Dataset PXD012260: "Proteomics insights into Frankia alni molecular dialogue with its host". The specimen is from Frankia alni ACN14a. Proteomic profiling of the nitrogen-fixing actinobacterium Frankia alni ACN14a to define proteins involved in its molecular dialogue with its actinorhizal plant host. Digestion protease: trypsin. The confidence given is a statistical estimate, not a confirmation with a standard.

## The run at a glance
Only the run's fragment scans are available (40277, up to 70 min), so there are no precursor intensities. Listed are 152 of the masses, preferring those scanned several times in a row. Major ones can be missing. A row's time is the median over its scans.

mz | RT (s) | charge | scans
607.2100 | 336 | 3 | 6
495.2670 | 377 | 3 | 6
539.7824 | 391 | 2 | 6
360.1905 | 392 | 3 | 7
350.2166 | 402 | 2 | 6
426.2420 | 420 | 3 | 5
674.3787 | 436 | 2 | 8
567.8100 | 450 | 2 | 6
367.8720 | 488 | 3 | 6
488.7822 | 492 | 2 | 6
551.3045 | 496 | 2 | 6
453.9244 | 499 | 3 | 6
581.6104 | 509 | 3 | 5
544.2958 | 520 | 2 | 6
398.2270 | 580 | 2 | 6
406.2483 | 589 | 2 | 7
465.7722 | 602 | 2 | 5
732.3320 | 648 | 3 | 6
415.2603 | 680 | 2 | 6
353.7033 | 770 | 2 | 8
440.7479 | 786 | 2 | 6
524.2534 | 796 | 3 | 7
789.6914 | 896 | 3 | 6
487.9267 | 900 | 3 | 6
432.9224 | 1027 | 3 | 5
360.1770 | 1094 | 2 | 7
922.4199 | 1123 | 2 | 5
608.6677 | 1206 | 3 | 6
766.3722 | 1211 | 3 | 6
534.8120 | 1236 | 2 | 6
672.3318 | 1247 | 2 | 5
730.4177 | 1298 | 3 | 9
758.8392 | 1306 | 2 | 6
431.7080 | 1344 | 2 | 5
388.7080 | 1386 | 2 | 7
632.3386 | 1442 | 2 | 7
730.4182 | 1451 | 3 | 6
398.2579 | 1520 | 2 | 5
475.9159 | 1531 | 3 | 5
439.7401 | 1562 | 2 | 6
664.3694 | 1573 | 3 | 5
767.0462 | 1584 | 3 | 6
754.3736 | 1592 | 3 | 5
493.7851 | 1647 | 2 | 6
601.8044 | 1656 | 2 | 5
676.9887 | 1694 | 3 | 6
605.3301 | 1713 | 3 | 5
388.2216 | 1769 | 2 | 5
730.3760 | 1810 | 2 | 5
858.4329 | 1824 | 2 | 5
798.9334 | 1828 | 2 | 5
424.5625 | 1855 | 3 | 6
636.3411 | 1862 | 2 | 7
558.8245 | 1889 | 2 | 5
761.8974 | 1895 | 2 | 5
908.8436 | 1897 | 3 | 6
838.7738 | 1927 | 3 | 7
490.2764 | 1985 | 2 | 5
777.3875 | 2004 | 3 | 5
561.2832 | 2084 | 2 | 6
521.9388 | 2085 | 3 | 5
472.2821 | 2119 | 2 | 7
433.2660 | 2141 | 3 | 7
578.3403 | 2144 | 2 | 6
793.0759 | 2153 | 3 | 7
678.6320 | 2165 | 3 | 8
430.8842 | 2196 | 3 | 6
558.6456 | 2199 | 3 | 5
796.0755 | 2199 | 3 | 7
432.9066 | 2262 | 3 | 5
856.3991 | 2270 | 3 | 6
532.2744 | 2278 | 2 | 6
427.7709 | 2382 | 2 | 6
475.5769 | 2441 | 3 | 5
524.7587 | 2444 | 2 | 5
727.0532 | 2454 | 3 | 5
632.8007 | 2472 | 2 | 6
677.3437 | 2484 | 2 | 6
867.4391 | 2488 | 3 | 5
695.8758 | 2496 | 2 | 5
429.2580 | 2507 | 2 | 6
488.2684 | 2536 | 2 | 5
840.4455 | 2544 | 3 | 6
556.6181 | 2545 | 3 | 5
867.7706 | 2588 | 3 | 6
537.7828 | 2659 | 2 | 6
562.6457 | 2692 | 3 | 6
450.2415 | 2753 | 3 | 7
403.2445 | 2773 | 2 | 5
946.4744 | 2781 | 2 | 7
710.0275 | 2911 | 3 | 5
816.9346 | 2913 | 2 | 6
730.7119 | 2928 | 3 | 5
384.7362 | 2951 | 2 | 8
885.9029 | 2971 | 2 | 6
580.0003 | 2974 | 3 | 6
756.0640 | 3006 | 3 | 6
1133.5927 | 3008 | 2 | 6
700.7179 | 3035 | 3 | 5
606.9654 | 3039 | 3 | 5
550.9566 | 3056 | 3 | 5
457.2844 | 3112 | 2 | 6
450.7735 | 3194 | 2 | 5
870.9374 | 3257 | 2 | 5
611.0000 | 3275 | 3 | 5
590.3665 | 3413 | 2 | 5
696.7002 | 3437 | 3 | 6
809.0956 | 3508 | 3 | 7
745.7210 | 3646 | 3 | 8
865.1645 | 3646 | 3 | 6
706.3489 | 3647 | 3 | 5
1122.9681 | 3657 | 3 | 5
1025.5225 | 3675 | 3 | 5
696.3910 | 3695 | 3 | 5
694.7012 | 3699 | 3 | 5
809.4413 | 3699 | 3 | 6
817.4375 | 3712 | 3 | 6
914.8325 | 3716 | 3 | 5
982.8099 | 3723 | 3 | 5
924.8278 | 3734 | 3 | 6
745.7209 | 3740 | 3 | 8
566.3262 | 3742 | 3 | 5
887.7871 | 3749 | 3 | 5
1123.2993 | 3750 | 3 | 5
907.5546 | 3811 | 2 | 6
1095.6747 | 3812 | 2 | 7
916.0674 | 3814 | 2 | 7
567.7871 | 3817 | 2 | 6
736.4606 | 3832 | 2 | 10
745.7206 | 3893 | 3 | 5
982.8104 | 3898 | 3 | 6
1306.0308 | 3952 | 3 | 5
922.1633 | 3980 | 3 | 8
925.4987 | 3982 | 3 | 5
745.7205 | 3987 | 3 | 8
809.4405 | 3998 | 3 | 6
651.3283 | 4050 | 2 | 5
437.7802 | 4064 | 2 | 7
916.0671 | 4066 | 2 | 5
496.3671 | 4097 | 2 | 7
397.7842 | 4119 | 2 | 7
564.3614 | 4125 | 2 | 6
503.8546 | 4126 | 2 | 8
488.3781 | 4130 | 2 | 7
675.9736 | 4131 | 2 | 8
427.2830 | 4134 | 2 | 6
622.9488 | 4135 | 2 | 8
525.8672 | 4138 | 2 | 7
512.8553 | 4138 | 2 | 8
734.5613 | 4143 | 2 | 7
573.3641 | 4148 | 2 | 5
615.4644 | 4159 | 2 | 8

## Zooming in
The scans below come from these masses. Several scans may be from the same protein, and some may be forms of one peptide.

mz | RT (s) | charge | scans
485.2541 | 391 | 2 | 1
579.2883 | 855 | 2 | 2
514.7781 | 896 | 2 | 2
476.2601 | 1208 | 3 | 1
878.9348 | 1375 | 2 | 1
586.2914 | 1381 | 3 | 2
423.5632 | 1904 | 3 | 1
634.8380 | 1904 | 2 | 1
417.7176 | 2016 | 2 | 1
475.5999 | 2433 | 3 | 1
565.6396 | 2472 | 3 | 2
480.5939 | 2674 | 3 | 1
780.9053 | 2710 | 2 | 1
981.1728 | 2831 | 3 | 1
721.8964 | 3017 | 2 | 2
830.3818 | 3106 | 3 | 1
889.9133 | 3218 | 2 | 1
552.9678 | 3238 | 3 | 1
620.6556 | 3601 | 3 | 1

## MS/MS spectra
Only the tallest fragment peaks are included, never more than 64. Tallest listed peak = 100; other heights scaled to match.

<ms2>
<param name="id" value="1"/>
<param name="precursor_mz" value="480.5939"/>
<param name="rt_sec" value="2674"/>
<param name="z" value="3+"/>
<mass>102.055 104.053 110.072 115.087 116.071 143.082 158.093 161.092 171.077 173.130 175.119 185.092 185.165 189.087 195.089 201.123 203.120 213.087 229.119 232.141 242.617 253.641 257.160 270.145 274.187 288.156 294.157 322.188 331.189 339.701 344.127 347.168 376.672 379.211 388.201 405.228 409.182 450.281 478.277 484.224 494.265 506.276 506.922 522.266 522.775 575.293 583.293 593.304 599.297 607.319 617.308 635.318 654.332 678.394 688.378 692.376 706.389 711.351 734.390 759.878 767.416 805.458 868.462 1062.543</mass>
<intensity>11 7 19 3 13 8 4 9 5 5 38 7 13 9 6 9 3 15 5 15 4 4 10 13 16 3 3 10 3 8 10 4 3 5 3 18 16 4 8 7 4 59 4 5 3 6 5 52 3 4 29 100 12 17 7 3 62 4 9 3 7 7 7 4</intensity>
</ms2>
Labelled peaks:
| m/z | ion |
|---|---|
| 635.318 | y5+ |
| 706.389 | b7+ |
| 506.276 | y4+ |
| 593.304 | b6+ |
| 175.119 | y1+ |
| 617.308 | y5-H2O+ |
| 110.072 | imm. H |
| 405.228 | y3+ |
| 678.394 | a7+ |
| 274.187 | y2+ |
| 409.182 | internal-HGVD |
| 102.055 | imm. E |
| 322.188 | b3+ |
| 257.160 | y2-NH3+ |
| 734.390 | y6+ |
| 201.123 | internal-DL-CO |
| 478.277 | b5+ |
| 805.458 | b8+ |
| 104.053 | imm. M |
| 688.378 | b7-H2O+ |
| 195.089 | internal-HG |
| 575.293 | b6-H2O+ |
| 229.119 | internal-DL |
| 379.211 | b4+ |
| 158.093 | y1-NH3+ |
| 253.641 | y4++ |
| 450.281 | a5+ |
| 294.157 | internal-HGV |
| 388.201 | y3-NH3+ |
| 203.120 | y3++ |
| 522.775 | y9-NH3++ |
Assignment: LAHGVDLVETMVR
Conf.: almost certain
Runners-up: none
From: Carboxylase (FRAAL0299, Q0RTX1)

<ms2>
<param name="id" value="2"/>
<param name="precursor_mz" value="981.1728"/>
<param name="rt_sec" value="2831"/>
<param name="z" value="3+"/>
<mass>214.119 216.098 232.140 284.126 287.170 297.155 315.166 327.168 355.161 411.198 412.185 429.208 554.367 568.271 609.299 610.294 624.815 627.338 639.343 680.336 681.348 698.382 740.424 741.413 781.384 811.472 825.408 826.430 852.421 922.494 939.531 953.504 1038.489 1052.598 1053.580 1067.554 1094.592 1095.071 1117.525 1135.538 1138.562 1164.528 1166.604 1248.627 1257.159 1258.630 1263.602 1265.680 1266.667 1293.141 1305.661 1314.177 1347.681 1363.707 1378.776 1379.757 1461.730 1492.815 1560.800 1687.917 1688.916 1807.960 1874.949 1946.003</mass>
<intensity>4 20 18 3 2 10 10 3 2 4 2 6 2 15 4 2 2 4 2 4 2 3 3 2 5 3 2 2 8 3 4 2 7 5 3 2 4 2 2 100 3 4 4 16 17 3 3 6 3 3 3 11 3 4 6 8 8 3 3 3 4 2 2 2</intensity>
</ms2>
Labelled peaks:
| m/z | ion |
|---|---|
| 1135.538 | y11+ |
| 216.098 | b2+ |
| 232.140 | y2+ |
| 1257.159 | y24++ |
| 1248.627 | y12+ |
| 568.271 | y11++ |
| 1314.177 | y25++ |
| 315.166 | b3+ |
| 297.155 | b3-H2O+ |
| 1461.730 | y14+ |
| 852.421 | y8+ |
| 1038.489 | y10+ |
| 429.208 | b4+ |
| 781.384 | y7+ |
| 609.299 | y5+ |
| 411.198 | b4-H2O+ |
| 214.119 | internal-VN |
| 680.336 | y6+ |
| 1363.707 | y26++ |
| 1560.800 | y15+ |
| 284.126 | internal-PGE |
| 327.168 | internal-PTQ |
| 1347.681 | y13+ |
| 1305.661 | y25-NH3++ |
| 1946.003 | y19+ |
| 412.185 | b4-NH3+ |
| 355.161 | internal-PGEA |
| 639.343 | internal-PTQLQA |
| 1067.554 | b10+ |
| 287.170 | a3+ |
| 624.815 | y12++ |
| 1117.525 | y11-H2O+ |
| 1874.949 | y18+ |
Assignment: NTVNPTQLQAGEKVNVIPGEATAYVDGR
Conf.: almost certain
Runners-up: none
From: Peptidase (FRAAL2825, Q0RLY4)

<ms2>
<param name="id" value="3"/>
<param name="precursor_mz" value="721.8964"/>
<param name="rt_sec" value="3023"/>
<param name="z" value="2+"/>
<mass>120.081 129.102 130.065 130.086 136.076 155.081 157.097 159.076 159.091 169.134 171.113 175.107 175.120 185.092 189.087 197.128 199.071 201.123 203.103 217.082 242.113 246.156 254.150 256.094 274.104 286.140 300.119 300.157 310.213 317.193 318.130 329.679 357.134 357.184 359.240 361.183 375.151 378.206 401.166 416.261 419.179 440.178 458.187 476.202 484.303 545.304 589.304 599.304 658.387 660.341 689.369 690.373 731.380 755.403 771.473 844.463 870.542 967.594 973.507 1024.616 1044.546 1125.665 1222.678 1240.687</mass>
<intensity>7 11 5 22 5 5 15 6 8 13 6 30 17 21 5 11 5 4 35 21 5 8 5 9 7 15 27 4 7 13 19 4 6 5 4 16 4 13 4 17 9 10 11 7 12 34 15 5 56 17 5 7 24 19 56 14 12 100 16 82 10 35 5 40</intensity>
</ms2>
Labelled peaks:
| m/z | ion |
|---|---|
| 967.594 | y9+ |
| 1024.616 | y10+ |
| 658.387 | y6+ |
| 771.473 | y7+ |
| 1240.687 | y12+ |
| 203.103 | b2+ |
| 1125.665 | y11+ |
| 545.304 | y5+ |
| 175.107 | a2+ |
| 300.119 | b3-H2O+ |
| 217.082 | internal-TD |
| 185.092 | b2-H2O+ |
| 318.130 | b3+ |
| 416.261 | y4+ |
| 175.120 | y1+ |
| 169.134 | internal-PV-CO |
| 317.193 | y3+ |
| 870.542 | y8+ |
| 484.303 | y9++ |
| 197.128 | internal-PV |
| 458.187 | b5-H2O+ |
| 256.094 | internal-DTG-H2O |
| 419.179 | b4+ |
| 246.156 | y2+ |
| 274.104 | internal-DTG |
| 476.202 | b5+ |
| 310.213 | internal-PVL |
| 171.113 | internal-VA |
| 159.076 | internal-TG |
| 189.087 | internal-TD-CO |
| 199.071 | internal-TD-H2O |
| 254.150 | internal-GPV |
| 155.081 | internal-GP |
| 1222.678 | y12-H2O+ |
| 375.151 | internal-TDTG |
| 401.166 | b4-H2O+ |
| 300.157 | internal-EVA |
Assignment: TTDTGPVLLEVAAR
Conf.: almost certain
Runners-up: none
From: Carboxylase (FRAAL0299, Q0RTX1)

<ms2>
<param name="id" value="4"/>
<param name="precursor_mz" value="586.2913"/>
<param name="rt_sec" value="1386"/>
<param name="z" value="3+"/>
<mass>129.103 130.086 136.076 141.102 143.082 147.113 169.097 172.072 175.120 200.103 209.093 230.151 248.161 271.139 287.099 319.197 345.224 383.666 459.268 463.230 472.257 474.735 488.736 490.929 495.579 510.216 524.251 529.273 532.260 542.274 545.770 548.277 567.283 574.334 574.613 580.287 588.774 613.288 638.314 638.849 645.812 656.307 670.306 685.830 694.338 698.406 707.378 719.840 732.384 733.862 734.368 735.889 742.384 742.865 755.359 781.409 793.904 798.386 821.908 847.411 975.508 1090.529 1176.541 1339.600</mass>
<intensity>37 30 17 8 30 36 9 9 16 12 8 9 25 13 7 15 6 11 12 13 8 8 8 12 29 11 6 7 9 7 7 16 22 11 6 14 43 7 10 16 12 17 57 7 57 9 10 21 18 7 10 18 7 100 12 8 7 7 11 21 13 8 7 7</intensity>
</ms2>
Labelled peaks:
| m/z | ion |
|---|---|
| 670.306 | b13++ |
| 588.774 | b12++ |
| 129.103 | y1-H2O+ |
| 147.113 | y1+ |
| 130.086 | y1-NH3+ |
| 248.161 | y2+ |
| 567.283 | y16+++ |
| 719.840 | b14++ |
| 735.889 | y13++ |
| 136.076 | imm. Y |
| 548.277 | y15+++ |
| 638.849 | y11++ |
| 319.197 | y3+ |
| 580.287 | prec-H2O+++ |
| 755.359 | b15++ |
| 383.666 | b8++ |
| 821.908 | y15++ |
| 707.378 | y12++ |
| 230.151 | y2-H2O+ |
| 172.072 | b3+ |
| 781.409 | y7+ |
| 488.736 | b10++ |
| 1339.600 | b13+ |
| 1176.541 | b12+ |
| 287.099 | b4+ |
| 529.273 | y14+++ |
| 524.251 | b11++ |
Assignment: GGGDGHERPIAEYVATK
Conf.: almost certain
Runners-up: none
From: Peptidase (FRAAL2825, Q0RLY4)

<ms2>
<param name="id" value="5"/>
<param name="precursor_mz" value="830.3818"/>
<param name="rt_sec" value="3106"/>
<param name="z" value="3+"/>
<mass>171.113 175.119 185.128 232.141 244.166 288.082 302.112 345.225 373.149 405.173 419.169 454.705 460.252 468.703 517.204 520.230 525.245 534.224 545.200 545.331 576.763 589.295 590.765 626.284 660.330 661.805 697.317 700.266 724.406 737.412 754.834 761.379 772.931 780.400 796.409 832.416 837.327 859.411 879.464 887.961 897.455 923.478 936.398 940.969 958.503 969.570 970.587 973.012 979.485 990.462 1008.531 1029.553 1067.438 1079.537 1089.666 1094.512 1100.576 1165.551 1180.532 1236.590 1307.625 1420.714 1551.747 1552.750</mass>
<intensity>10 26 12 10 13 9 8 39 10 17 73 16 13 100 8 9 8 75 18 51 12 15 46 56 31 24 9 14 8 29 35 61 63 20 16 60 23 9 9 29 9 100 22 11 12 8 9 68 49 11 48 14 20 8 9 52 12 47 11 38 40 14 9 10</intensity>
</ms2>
Labelled peaks:
| m/z | ion |
|---|---|
| 468.703 | b8++ |
| 534.224 | b9++ |
| 419.169 | b7++ |
| 761.379 | y7+ |
| 832.416 | y8+ |
| 626.284 | b11++ |
| 1094.512 | y10+ |
| 979.485 | y9+ |
| 1165.551 | y11+ |
| 590.765 | b10++ |
| 1307.625 | y13+ |
| 345.225 | y3+ |
| 1236.590 | y12+ |
| 754.834 | b14++ |
| 660.330 | y6+ |
| 175.119 | y1+ |
| 661.805 | b12++ |
| 837.327 | b7+ |
| 936.398 | b8+ |
| 1067.438 | b9+ |
| 589.295 | y5+ |
| 700.266 | b6+ |
| 1420.714 | y14+ |
| 460.252 | y4+ |
| 185.128 | internal-IA |
| 1180.532 | b10+ |
| 1552.750 | y15+ M+1 |
| 171.113 | internal-LG |
| 232.141 | y2+ |
| 697.317 | b13++ |
| 1551.747 | y15+ |
Assignment: SDHC[Carbamidomethyl]TVHVMIAAADFATAEDLGR with an M+2 precursor
Conf.: almost certain
Runners-up: none
From: Carboxylase (FRAAL0299, Q0RTX1)

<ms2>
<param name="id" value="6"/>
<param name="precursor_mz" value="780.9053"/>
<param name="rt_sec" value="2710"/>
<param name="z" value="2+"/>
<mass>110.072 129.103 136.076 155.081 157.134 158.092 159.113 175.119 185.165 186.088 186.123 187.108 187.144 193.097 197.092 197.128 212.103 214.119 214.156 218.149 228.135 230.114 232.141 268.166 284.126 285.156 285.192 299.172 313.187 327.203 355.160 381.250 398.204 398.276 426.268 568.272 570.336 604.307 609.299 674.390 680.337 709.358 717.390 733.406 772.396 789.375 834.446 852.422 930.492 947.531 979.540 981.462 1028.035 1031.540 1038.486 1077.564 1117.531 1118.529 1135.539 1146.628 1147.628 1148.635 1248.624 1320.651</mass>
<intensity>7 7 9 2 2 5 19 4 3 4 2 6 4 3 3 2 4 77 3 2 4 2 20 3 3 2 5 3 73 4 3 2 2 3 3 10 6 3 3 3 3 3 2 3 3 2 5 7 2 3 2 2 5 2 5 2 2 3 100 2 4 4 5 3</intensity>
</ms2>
Against scan 2, the neutral mass is about 1380.70 Da lighter. Recurring here: that scan's y2+, y5+, y6+, y8+, y10+, y11+, y11++ and y12+.
Labelled peaks:
| m/z | ion |
|---|---|
| 1135.539 | y11+ |
| 214.119 | b2+ |
| 313.187 | b3+ |
| 232.141 | y2+ |
| 568.272 | y11++ |
| 136.076 | imm. Y |
| 852.422 | y8+ |
| 1038.486 | y10+ |
| 1248.624 | y12+ |
| 158.092 | y1-NH3+ |
| 285.192 | a3+ |
| 175.119 | y1+ |
| 327.203 | internal-NVI |
| 680.337 | y6+ |
| 197.092 | b2-NH3+ |
| 398.276 | a4+ |
| 355.160 | internal-PGEA |
| 284.126 | internal-PGE |
| 609.299 | y5+ |
| 268.166 | internal-IPG |
| 426.268 | b4+ |
| 772.396 | prec-NH3++ |
| 1118.529 | y11-H2O+ M+1 |
| 981.462 | y9+ |
| 1117.531 | y11-H2O+ |
| 155.081 | internal-PG |
| 186.123 | a2+ |
Assignment: VNVIPGEATAYVDGR
Conf.: almost certain
Runners-up: none
From: Peptidase (FRAAL2825, Q0RLY4)
Further peaks fit a co-eluting peptide: QIEDELTYPGQIR/2 at m/z 781.40, with y5+ 570.336, y7+ 834.446, y8+ 947.531, y11+ 1320.651

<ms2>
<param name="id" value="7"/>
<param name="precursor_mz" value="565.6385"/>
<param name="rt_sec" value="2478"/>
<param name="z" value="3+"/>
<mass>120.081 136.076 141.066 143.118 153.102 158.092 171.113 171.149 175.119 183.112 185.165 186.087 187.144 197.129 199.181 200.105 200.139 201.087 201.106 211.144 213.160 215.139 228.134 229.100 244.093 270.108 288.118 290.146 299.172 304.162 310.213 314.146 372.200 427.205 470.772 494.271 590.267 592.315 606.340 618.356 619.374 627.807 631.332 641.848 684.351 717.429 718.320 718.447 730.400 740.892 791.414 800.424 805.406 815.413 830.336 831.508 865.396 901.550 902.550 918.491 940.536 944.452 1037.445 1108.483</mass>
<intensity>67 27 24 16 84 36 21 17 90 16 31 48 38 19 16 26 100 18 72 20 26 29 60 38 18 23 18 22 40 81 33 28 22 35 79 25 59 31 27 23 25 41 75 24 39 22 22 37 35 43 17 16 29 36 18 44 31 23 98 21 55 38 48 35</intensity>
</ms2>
Labelled peaks:
| m/z | ion |
|---|---|
| 175.119 | y1+ |
| 470.772 | y8++ |
| 631.332 | y5+ |
| 120.081 | imm. F |
| 228.134 | internal-VAG |
| 940.536 | y8+ |
| 186.087 | b3+ |
| 299.172 | internal-AQV |
| 158.092 | a3+ |
| 730.400 | y6+ |
| 310.213 | internal-PLV |
| 592.315 | y11++ |
| 314.146 | b4+ |
| 494.271 | y4+ |
| 641.848 | y12++ |
| 270.108 | internal-GDP |
| 244.093 | internal-AGD |
Assignment: GGAQVVAGDPLVHATFR
Conf.: almost certain
Runners-up: none
From: Carboxylase (FRAAL0299, Q0RTX1)

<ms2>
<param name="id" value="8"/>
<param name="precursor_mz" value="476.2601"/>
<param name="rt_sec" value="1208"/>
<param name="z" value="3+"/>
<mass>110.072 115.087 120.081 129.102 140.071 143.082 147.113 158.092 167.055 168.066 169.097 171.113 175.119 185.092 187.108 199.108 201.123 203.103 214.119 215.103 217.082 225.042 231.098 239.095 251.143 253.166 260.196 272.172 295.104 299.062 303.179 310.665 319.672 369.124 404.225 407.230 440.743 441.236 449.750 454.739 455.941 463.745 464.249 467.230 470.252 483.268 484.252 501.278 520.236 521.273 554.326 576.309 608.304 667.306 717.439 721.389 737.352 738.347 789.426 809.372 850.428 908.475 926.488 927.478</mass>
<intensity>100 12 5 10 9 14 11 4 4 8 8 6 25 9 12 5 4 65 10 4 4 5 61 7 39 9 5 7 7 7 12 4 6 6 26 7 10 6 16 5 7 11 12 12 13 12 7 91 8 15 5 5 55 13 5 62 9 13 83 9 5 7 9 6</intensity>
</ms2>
Labelled peaks:
| m/z | ion |
|---|---|
| 110.072 | imm. H |
| 501.278 | y5+ |
| 789.426 | b7+ |
| 251.143 | y5++ |
| 404.225 | y4+ |
| 175.119 | y1+ |
| 470.252 | prec-H2O+++ |
| 303.179 | y3+ |
| 483.268 | y5-H2O+ |
| 464.249 | b8++ M+1 |
| 463.745 | b8++ |
| 926.488 | b8+ |
| 253.166 | b2-NH3+ |
| 908.475 | b8-H2O+ |
| 484.252 | y5-NH3+ |
| 171.113 | internal-PT-CO |
| 319.672 | y6++ |
| 120.081 | imm. F |
| 199.108 | internal-PT |
| 454.739 | b8-H2O++ |
| 310.665 | y6-H2O++ |
| 158.092 | y1-NH3+ |
| 201.123 | internal-VT |
Assignment: IRFVTGDHPTGAR
Conf.: highly likely
Runners-up: none
From: Carboxylase (FRAAL0299, Q0RTX1)
Further peaks fit a co-eluting peptide: AAAAFETDR/2 at m/z 476.23, with b2+ 143.082, b3+ 214.119, y4+ 520.236, y5+ 667.306, y6+ 738.347

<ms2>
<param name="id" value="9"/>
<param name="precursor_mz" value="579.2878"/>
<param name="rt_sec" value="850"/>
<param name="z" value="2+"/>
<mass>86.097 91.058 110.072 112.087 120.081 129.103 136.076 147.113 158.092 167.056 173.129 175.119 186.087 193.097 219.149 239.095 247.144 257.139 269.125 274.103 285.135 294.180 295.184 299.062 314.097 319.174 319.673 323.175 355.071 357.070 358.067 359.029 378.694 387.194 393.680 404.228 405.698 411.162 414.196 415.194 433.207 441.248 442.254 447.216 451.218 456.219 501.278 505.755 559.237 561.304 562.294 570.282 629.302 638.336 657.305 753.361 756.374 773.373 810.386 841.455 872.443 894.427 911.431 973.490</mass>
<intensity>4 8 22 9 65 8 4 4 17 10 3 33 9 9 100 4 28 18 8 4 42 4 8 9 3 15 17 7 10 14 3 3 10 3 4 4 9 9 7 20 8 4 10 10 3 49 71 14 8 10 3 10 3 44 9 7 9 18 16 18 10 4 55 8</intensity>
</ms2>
Relative to scan 8, the neutral mass is about 269.20 Da lighter. The peaks in common include that scan's y1+, y4+, y5+ and y6++. Shifted by that mass: that scan's b8+ to 657.305 (b6+ here).
Labelled peaks:
| m/z | ion |
|---|---|
| 219.149 | a2+ |
| 501.278 | y5+ |
| 120.081 | imm. F |
| 911.431 | y9+ |
| 456.219 | y9++ |
| 638.336 | y6+ |
| 175.119 | y1+ |
| 247.144 | b2+ |
| 110.072 | imm. H |
| 158.092 | y1-NH3+ |
| 319.673 | y6++ |
| 810.386 | y8+ |
| 505.755 | y10++ |
| 447.216 | y9-H2O++ |
| 570.282 | prec-H2O++ |
| 411.162 | internal-TGDH |
| 112.087 | imm. R-NH3 |
| 405.698 | y8++ |
| 657.305 | b6+ |
| 753.361 | y7+ |
| 274.103 | internal-TGD |
| 404.228 | y4+ |
| 894.427 | b9-H2O+ |
| 387.194 | y4-NH3+ |
| 629.302 | a6+ |
Assignment: FVTGDHPTGAR
Conf.: almost certain
Runners-up: none
From: Carboxylase (FRAAL0299, Q0RTX1)
Further peaks fit a co-eluting peptide: NATVTIC[Carbamidomethyl]HSR/2 at m/z 579.79, with b2+ 186.087, y4+ 559.237, y6+ 773.373, y7+ 872.443, y8+ 973.490

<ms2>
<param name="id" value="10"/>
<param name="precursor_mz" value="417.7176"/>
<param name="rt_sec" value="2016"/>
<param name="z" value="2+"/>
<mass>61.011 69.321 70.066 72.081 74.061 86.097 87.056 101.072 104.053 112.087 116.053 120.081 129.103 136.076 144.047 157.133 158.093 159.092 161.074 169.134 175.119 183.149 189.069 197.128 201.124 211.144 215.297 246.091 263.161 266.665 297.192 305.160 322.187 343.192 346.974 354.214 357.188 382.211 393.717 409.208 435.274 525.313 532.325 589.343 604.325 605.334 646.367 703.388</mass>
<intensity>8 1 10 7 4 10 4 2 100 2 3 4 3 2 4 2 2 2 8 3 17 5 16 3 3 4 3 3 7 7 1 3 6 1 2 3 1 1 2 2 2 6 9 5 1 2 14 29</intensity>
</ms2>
Labelled peaks:
| m/z | ion |
|---|---|
| 104.053 | imm. M |
| 703.388 | y7+ |
| 175.119 | y1+ |
| 189.069 | b2+ |
| 646.367 | y6+ |
| 70.066 | imm. P |
| 86.097 | imm. L/I |
| 532.325 | y4+ |
| 161.074 | a2+ |
| 266.665 | y4++ |
| 322.187 | y2+ |
| 589.343 | y5+ |
| 183.149 | internal-PI-CO |
| 211.144 | internal-PI |
| 120.081 | imm. F |
| 305.160 | y2-NH3+ |
| 246.091 | b3+ |
| 435.274 | y3+ |
| 409.208 | prec-NH3++ |
| 158.093 | y1-NH3+ |
| 112.087 | imm. R-NH3 |
Assignment: MGGGPIFR
Conf.: almost certain
Runners-up: none
From: Carboxylase (FRAAL0299, Q0RTX1)

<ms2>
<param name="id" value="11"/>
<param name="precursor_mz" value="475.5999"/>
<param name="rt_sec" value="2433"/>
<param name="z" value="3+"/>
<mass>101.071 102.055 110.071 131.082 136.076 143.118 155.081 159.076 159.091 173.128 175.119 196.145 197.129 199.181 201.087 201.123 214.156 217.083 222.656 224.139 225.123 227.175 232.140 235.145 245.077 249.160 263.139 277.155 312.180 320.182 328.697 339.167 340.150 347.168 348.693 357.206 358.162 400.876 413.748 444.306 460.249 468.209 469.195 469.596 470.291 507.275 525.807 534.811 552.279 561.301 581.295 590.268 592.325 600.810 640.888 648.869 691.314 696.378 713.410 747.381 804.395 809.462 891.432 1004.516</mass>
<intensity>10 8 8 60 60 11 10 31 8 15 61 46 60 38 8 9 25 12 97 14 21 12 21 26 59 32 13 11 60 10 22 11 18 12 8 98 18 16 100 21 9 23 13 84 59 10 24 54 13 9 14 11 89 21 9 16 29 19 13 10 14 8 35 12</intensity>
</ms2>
Labelled peaks:
| m/z | ion |
|---|---|
| 413.748 | y7++ |
| 357.206 | y6++ |
| 222.656 | y3++ |
| 592.325 | y10++ |
| 469.596 | prec-H2O+++ |
| 175.119 | y1+ |
| 245.077 | internal-DE |
| 470.291 | y8++ |
| 534.811 | y9++ |
| 199.181 | internal-IL-CO |
| 214.156 | a2+ |
| 525.807 | y9-H2O++ |
| 468.209 | b4-H2O+ |
| 328.697 | y5++ |
| 225.123 | b2-NH3+ |
| 444.306 | y3+ |
| 696.378 | y6-NH3+ |
| 358.162 | internal-LDE |
| 340.150 | b3-NH3+ |
| 648.869 | y11++ |
| 581.295 | b5-H2O+ |
| 224.139 | b2-H2O+ |
| 713.410 | y6+ |
| 469.195 | b4-NH3+ |
| 227.175 | internal-IL |
| 217.083 | internal-DE-CO |
| 339.167 | b3-H2O+ |
| 320.182 | y5-NH3++ |
| 155.081 | internal-GP |
| 101.071 | a1+ |
| 809.462 | y7-NH3+ |
| 348.693 | y6-NH3++ |
| 102.055 | imm. E |
Assignment: QLDEILGPDIRR
Conf.: almost certain
Runners-up: none
From: Peptidase (FRAAL2825, Q0RLY4)
Further peaks fit a co-eluting peptide: SAVYLSLTYDHR/3 at m/z 475.58, with b2+ 159.076, y2+ 312.180, y4+ 590.268, y5+ 691.314, y7+ 891.432, y8+ 1004.516

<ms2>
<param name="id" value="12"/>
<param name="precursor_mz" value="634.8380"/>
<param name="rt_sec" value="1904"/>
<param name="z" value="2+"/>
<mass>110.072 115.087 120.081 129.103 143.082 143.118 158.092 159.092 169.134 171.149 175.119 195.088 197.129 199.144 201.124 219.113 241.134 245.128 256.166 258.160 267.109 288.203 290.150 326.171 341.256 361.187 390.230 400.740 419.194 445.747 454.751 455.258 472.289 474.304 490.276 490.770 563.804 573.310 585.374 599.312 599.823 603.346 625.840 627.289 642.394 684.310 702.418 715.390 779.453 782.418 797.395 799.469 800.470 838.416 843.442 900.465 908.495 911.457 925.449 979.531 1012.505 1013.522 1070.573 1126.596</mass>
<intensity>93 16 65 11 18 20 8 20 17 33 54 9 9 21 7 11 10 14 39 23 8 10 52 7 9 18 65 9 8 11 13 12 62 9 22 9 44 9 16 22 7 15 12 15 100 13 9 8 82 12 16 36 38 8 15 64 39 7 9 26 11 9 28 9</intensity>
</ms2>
Labelled peaks:
| m/z | ion |
|---|---|
| 642.394 | y6+ |
| 110.072 | imm. H |
| 779.453 | y7+ |
| 120.081 | imm. F |
| 390.230 | y7++ |
| 472.289 | y4+ |
| 175.119 | y1+ |
| 290.150 | b3+ |
| 563.804 | y10++ |
| 908.495 | y8+ |
| 979.531 | y9+ |
| 361.187 | b4+ |
| 143.082 | b2+ |
| 585.374 | y5+ |
| 115.087 | a2+ |
| 797.395 | b8+ |
| 627.289 | b6+ |
| 454.751 | y8++ |
| 684.310 | b7+ |
| 455.258 | y4-NH3+ |
| 625.840 | prec-H2O++ |
| 445.747 | y8-H2O++ |
| 219.113 | internal-AF |
| 1126.596 | y10+ |
| 195.088 | internal-HG |
| 267.109 | internal-EH |
| 158.092 | y1-NH3+ |
| 419.194 | internal-AFAE |
| 201.124 | internal-TV |
Assignment: AAFAEHGLPTVR
Conf.: almost certain
Runners-up: none
From: Carboxylase (FRAAL0299, Q0RTX1)
Further peaks fit a co-eluting peptide: VVGIGGGGVNAVNR/2 at m/z 634.86, with b2+ 199.144, b3+ 256.166, y5+ 573.310, y9+ 843.442, y10+ 900.465, y12+ 1070.573

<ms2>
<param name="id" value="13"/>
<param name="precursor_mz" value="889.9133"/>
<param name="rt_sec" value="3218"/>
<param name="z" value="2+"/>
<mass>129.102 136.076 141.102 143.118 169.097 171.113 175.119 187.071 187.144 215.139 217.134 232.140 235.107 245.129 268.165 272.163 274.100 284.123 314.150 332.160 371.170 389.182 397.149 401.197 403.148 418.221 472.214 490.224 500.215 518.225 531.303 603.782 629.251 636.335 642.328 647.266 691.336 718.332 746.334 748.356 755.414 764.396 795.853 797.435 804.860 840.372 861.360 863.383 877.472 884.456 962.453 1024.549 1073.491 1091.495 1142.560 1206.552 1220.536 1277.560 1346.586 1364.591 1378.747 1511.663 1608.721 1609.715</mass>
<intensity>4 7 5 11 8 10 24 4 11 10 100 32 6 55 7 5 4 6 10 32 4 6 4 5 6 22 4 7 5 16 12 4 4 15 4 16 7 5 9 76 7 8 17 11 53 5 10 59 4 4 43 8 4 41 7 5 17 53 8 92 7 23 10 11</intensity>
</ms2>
Labelled peaks:
| m/z | ion |
|---|---|
| 217.134 | internal-PF-CO |
| 1364.591 | y12+ |
| 748.356 | y6+ |
| 863.383 | y7+ |
| 245.129 | internal-PF |
| 1277.560 | y11+ |
| 804.860 | y14++ |
| 962.453 | y8+ |
| 1091.495 | y9+ |
| 332.160 | internal-PFS |
| 232.140 | y2+ |
| 175.119 | y1+ |
| 1511.663 | y13+ |
| 418.221 | y3+ |
| 1220.536 | y10+ |
| 795.853 | y14-H2O++ |
| 647.266 | internal-PFSGEE |
| 518.225 | internal-PFSGE |
| 531.303 | y4+ |
| 1609.715 | y14+ M+1 |
| 143.118 | a2+ |
| 171.113 | b2+ |
| 1608.721 | y14+ |
| 314.150 | internal-PFS-H2O |
| 169.097 | internal-AP |
| 1346.586 | y12-H2O+ |
| 268.165 | b3+ |
| 691.336 | y5+ |
| 235.107 | internal-FS |
| 389.182 | internal-PFSG |
| 403.148 | internal-SGEE |
| 401.197 | y3-NH3+ |
| 141.102 | internal-AP-CO |
| 840.372 | y15++ |
| 1073.491 | y9-H2O+ |
| 187.071 | internal-GE |
Assignment: VAPFSGEEVDGC[Carbamidomethyl]LWGR
Conf.: almost certain
Runners-up: none
From: Peptidase (FRAAL2825, Q0RLY4)
Further peaks fit a co-eluting peptide: TLGEPSAVFLGAPGTYAK/2 at m/z 889.97, with b2+ 215.139, b3+ 272.163, y6+ 636.335, y8+ 764.396, y10+ 1024.549, y14+ 1378.747

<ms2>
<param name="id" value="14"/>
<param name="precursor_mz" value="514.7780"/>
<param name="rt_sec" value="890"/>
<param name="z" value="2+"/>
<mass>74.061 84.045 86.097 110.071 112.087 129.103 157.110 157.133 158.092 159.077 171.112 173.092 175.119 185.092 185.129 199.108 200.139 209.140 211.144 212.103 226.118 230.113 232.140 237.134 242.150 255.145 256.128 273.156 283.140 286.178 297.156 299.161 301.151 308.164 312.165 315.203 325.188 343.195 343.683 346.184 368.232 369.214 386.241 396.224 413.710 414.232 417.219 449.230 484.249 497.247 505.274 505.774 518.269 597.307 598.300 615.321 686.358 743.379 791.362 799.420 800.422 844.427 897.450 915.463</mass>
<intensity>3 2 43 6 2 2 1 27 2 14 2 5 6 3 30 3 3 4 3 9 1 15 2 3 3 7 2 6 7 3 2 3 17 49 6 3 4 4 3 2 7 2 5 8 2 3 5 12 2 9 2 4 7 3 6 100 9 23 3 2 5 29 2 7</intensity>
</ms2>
Labelled peaks:
| m/z | ion |
|---|---|
| 615.321 | y6+ |
| 308.164 | y6++ |
| 86.097 | imm. L/I |
| 185.129 | b2+ |
| 844.427 | y9+ |
| 157.133 | a2+ |
| 743.379 | y8+ |
| 301.151 | internal-ATGA |
| 230.113 | internal-ATG |
| 159.077 | internal-TG |
| 449.230 | y10-H2O++ |
| 212.103 | internal-ATG-H2O |
| 686.358 | y7+ |
| 396.224 | b5-H2O+ |
| 915.463 | y10+ |
| 518.269 | y5+ |
| 175.119 | y1+ |
| 598.300 | y6-NH3+ |
| 173.092 | internal-AT |
| 417.219 | y4+ |
| 386.241 | a5+ |
| 325.188 | b4-H2O+ |
| 343.195 | b4+ |
| 505.774 | prec-H2O++ |
| 286.178 | b3+ |
| 597.307 | y6-H2O+ |
| 343.683 | y7++ |
| 74.061 | imm. T |
| 315.203 | a4+ |
| 414.232 | b5+ |
| 199.108 | internal-PT |
| 299.161 | y6-H2O++ |
| 346.184 | y3+ |
| 232.140 | y2+ |
| 158.092 | y1-NH3+ |
| 112.087 | imm. R-NH3 |
| 413.710 | y9-H2O++ |
| 171.112 | internal-PT-CO |
| 897.450 | y10-H2O+ |
| 157.110 | y1-H2O+ |
| 226.118 | internal-GAP |
Assignment: IATGAPTANGR
Conf.: almost certain
Runners-up: none
From: Carboxylase (FRAAL0299, Q0RTX1)

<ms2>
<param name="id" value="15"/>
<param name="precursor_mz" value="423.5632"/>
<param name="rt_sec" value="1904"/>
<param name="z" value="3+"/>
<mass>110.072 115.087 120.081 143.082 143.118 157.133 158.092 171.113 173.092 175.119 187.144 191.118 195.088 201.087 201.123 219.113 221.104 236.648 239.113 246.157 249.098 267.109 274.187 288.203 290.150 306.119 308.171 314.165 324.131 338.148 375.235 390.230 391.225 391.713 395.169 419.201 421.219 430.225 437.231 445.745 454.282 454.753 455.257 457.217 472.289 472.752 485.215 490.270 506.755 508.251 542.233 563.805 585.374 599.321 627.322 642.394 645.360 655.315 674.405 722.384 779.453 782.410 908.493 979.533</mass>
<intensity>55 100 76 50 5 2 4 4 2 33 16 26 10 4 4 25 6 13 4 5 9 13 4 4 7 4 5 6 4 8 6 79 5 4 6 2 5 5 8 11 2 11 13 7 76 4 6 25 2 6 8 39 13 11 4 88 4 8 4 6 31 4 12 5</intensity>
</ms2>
The same neutral mass as scan 12, at another charge and at about the same time. Recurring here: that scan's y5+, y6+, y7+, y7++, y8+, y8++, y9+ and y10++.
Labelled peaks:
| m/z | ion |
|---|---|
| 115.087 | a2+ |
| 642.394 | y6+ |
| 390.230 | y7++ |
| 472.289 | y4+ |
| 120.081 | imm. F |
| 110.072 | imm. H |
| 143.082 | b2+ |
| 563.805 | y10++ |
| 175.119 | y1+ |
| 779.453 | y7+ |
| 191.118 | internal-AF-CO |
| 490.270 | y9++ |
| 219.113 | internal-AF |
| 236.648 | y4++ |
| 585.374 | y5+ |
| 267.109 | internal-EH |
| 455.257 | y4-NH3+ |
| 908.493 | y8+ |
| 454.753 | y8++ |
| 599.321 | y11++ |
| 445.745 | y8-H2O++ |
| 195.088 | internal-HG |
| 249.098 | internal-EH-H2O |
| 338.148 | internal-AEH |
| 290.150 | b3+ |
| 375.235 | y3+ |
| 485.215 | internal-FAEH |
| 395.169 | internal-AEHG |
| 979.533 | y9+ |
| 308.171 | internal-HGL |
| 143.118 | internal-GL-CO |
| 201.123 | internal-TV |
| 306.119 | internal-EHG-H2O |
| 239.113 | internal-EH-CO |
| 324.131 | internal-EHG |
| 201.087 | internal-AE |
| 171.113 | internal-GL |
| 158.092 | y1-NH3+ |
| 274.187 | y2+ |
| 454.282 | y4-H2O+ |
| 173.092 | internal-AE-CO |
Assignment: AAFAEHGLPTVR
Conf.: almost certain
Runners-up: none
From: Carboxylase (FRAAL0299, Q0RTX1)

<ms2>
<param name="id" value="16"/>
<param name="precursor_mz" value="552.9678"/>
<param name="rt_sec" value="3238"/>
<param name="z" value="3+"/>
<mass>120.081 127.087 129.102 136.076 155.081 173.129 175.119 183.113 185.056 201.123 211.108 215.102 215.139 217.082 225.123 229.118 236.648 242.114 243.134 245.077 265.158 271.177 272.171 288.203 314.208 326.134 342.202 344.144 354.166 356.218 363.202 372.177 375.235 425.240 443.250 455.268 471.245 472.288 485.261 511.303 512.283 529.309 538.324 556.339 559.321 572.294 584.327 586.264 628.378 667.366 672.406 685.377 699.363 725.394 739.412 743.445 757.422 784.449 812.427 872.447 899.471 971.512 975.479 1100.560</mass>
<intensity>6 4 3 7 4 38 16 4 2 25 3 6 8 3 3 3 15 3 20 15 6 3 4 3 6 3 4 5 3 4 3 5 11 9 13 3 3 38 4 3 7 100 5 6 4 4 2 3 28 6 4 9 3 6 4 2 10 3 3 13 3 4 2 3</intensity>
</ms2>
Labelled peaks:
| m/z | ion |
|---|---|
| 529.309 | y5+ |
| 173.129 | a2+ |
| 472.288 | y4+ |
| 628.378 | y6+ |
| 201.123 | b2+ |
| 243.134 | internal-IE |
| 175.119 | y1+ |
| 245.077 | internal-DE |
| 236.648 | y4++ |
| 443.250 | b4+ |
| 872.447 | y8+ |
| 375.235 | y3+ |
| 757.422 | y7+ |
| 685.377 | b6+ |
| 425.240 | b4-H2O+ |
| 215.139 | internal-IE-CO |
| 512.283 | y5-NH3+ |
| 556.339 | b5+ |
| 667.366 | b6-H2O+ |
| 215.102 | internal-VD |
| 314.208 | b3+ |
| 265.158 | y5++ |
| 344.144 | internal-EVD |
| 538.324 | b5-H2O+ |
| 372.177 | internal-ELE |
| 127.087 | internal-GP-CO |
| 356.218 | internal-IEL |
| 971.512 | y9+ |
| 183.113 | b2-H2O+ |
| 342.202 | internal-VIE |
| 485.261 | internal-IELE |
| 739.412 | y7-H2O+ |
| 155.081 | internal-GP |
| 217.082 | internal-DE-CO |
| 288.203 | y2+ |
| 899.471 | b8+ |
| 242.114 | internal-GPS |
| 229.118 | internal-EV |
| 225.123 | internal-IE-H2O |
| 471.245 | internal-ELEV |
| 511.303 | y5-H2O+ |
| 326.134 | internal-EVD-H2O |
| 784.449 | b7+ |
| 1100.560 | y10+ |
| 271.177 | y2-NH3+ |
| 211.108 | internal-EV-H2O |
| 354.166 | internal-ELE-H2O |
Assignment: TVIELEVDEVGPSLR with an M+1 precursor
Conf.: highly likely
Runners-up: none
From: Single-stranded DNA-binding protein (ssb, Q0RAR5)

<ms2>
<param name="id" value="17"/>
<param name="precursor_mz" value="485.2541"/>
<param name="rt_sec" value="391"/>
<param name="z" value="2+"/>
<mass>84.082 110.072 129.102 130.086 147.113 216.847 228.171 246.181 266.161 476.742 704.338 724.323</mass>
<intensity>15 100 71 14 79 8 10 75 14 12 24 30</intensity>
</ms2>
Labelled peaks:
| m/z | ion |
|---|---|
| 110.072 | imm. H |
| 147.113 | y1+ |
| 246.181 | y2+ |
| 129.102 | y1-H2O+ |
| 724.323 | b6+ |
| 704.338 | y6+ |
| 84.082 | imm. K-NH3 |
| 130.086 | y1-NH3+ |
| 266.161 | b2+ |
| 476.742 | prec-NH3++ |
| 228.171 | y2-H2O+ |
Assignment: HKIDDDVK
Conf.: highly likely
Runners-up: none
From: ABC transporter ATP-binding protein (Partial match) (FRAAL1238, Q0RRC1)

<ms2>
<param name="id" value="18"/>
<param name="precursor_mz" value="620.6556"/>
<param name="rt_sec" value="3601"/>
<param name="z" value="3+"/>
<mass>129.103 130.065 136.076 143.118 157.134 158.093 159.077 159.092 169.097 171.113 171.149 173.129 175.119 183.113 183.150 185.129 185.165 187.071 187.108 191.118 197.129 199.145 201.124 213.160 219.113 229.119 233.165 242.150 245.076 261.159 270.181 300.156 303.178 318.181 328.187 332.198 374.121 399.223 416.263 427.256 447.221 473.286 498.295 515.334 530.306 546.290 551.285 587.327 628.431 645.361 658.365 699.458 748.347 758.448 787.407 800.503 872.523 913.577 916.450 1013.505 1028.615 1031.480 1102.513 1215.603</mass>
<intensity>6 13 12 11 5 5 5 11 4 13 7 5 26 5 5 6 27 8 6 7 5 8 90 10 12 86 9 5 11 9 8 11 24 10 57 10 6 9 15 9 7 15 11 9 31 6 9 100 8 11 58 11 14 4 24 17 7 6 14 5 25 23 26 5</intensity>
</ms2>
Labelled peaks:
| m/z | ion |
|---|---|
| 587.327 | y7+ |
| 201.124 | a2+ |
| 229.119 | b2+ |
| 658.365 | y8+ |
| 328.187 | b3+ |
| 530.306 | y6+ |
| 1102.513 | y12+ |
| 175.119 | y1+ |
| 787.407 | y9+ |
| 303.178 | y3+ |
| 1031.480 | y11+ |
| 416.263 | y4+ |
| 473.286 | y5+ |
| 916.450 | y10+ |
| 171.113 | internal-VA |
| 219.113 | internal-AF |
| 300.156 | internal-LAD |
| 645.361 | b6+ |
| 143.118 | internal-VA-CO |
| 245.076 | internal-DE |
| 498.295 | b5+ |
| 318.181 | internal-VAF |
| 332.198 | internal-AFL |
| 233.165 | internal-FL-CO |
| 427.256 | b4+ |
| 261.159 | internal-FL |
| 187.071 | internal-AD |
| 270.181 | internal-VVA |
| 199.145 | internal-VV |
| 171.149 | internal-VV-CO |
| 447.221 | internal-FLAD |
| 191.118 | internal-AF-CO |
| 185.129 | internal-LA |
| 374.121 | internal-DEE |
| 158.093 | y1-NH3+ |
| 157.134 | internal-LA-CO |
| 242.150 | internal-LGA |
| 1215.603 | y13+ |
| 159.077 | internal-AD-CO |
| 758.448 | b7+ |
Assignment: DLVVAFLADEEAGGGLGAR
Conf.: almost certain
Runners-up: none
From: Peptidase (FRAAL2825, Q0RLY4)
Further peaks fit a co-eluting peptide: LVDLTALVGARL/2 at m/z 620.88, with b2+ 213.160, y5+ 515.334, y7+ 699.458, y8+ 800.503, y10+ 1028.615

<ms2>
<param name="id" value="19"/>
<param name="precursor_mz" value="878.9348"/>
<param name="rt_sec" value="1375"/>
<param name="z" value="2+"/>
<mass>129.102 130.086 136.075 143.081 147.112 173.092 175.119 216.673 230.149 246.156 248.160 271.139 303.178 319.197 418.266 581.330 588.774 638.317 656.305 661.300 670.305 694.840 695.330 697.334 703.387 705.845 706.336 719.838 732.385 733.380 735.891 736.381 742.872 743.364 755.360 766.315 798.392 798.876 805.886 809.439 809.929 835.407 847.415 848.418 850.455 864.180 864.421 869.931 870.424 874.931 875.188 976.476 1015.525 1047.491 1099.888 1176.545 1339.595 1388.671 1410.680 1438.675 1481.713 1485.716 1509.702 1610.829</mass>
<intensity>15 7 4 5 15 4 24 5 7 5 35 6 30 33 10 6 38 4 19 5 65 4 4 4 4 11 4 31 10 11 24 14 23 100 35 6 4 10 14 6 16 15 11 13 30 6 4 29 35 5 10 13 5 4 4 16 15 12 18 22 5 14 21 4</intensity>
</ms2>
Same neutral mass as scan 4, in a different charge state and at about the same time. Shared peaks include that scan's b13+, b13++, b14++, b15++, y1+, y2+, y3+ and y13++.
Labelled peaks:
| m/z | ion |
|---|---|
| 670.305 | b13++ |
| 588.774 | b12++ |
| 870.424 | prec-NH3++ |
| 248.160 | y2+ |
| 755.360 | b15++ |
| 319.197 | y3+ |
| 719.838 | b14++ |
| 869.931 | prec-H2O++ |
| 735.891 | y13++ |
| 1438.675 | b14+ |
| 1509.702 | b15+ |
| 1410.680 | a14+ |
| 1176.545 | b12+ |
| 147.112 | y1+ |
| 1339.595 | b13+ |
| 129.102 | y1-H2O+ |
| 805.886 | b16++ |
| 976.476 | b10+ |
| 418.266 | y4+ |
| 230.149 | y2-H2O+ |
| 130.086 | y1-NH3+ |
| 581.330 | y5+ |
| 766.315 | b8+ |
| 1481.713 | a15+ |
| 661.300 | b13-H2O++ |
| 1047.491 | b11+ |
| 136.075 | imm. Y |
| 173.092 | internal-AT |
Assignment: GGGDGHERPIAEYVATK
Conf.: almost certain
Runners-up: none
From: Peptidase (FRAAL2825, Q0RLY4)

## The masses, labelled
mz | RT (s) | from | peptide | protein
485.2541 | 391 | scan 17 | HKIDDDVK | ABC transporter ATP-binding protein (Partial match) (Q0RRC1)
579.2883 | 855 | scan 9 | FVTGDHPTGAR | Carboxylase (Q0RTX1)
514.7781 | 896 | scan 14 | IATGAPTANGR | Carboxylase (Q0RTX1)
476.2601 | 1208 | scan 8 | IRFVTGDHPTGAR | Carboxylase (Q0RTX1)
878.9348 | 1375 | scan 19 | GGGDGHERPIAEYVATK | Peptidase (Q0RLY4)
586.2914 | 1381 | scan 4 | GGGDGHERPIAEYVATK | Peptidase (Q0RLY4)
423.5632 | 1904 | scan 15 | AAFAEHGLPTVR | Carboxylase (Q0RTX1)
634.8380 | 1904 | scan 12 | AAFAEHGLPTVR | Carboxylase (Q0RTX1)
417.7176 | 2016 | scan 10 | MGGGPIFR | Carboxylase (Q0RTX1)
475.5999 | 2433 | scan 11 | QLDEILGPDIRR | Peptidase (Q0RLY4)
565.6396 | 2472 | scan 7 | GGAQVVAGDPLVHATFR | Carboxylase (Q0RTX1)
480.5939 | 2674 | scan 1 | LAHGVDLVETMVR | Carboxylase (Q0RTX1)
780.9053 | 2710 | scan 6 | VNVIPGEATAYVDGR | Peptidase (Q0RLY4)
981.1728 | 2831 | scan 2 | NTVNPTQLQAGEKVNVIPGEATAYVDGR | Peptidase (Q0RLY4)
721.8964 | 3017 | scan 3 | TTDTGPVLLEVAAR | Carboxylase (Q0RTX1)
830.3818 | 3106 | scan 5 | SDHC[Carbamidomethyl]TVHVMIAAADFATAEDLGR with an M+2 precursor | Carboxylase (Q0RTX1)
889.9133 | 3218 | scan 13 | VAPFSGEEVDGC[Carbamidomethyl]LWGR | Peptidase (Q0RLY4)
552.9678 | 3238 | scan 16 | TVIELEVDEVGPSLR with an M+1 precursor | ssb
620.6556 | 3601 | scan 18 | DLVVAFLADEEAGGGLGAR | Peptidase (Q0RLY4)

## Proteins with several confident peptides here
- Scans 1, 3, 5, 7, 8, 9, 10, 12, 14 and 15: 9 peptides of Carboxylase (FRAAL0299, Q0RTX1). These scans cover residues 119-130, 183-199, 300-321, 325-348, 428-450 and 456-468 of its 473 residues.
- Scans 2, 4, 6, 11, 13, 18 and 19: 6 peptides of Peptidase (FRAAL2825, Q0RLY4). These scans cover residues 26-42, 94-109, 138-156, 285-312 and 324-335 of its 434 residues.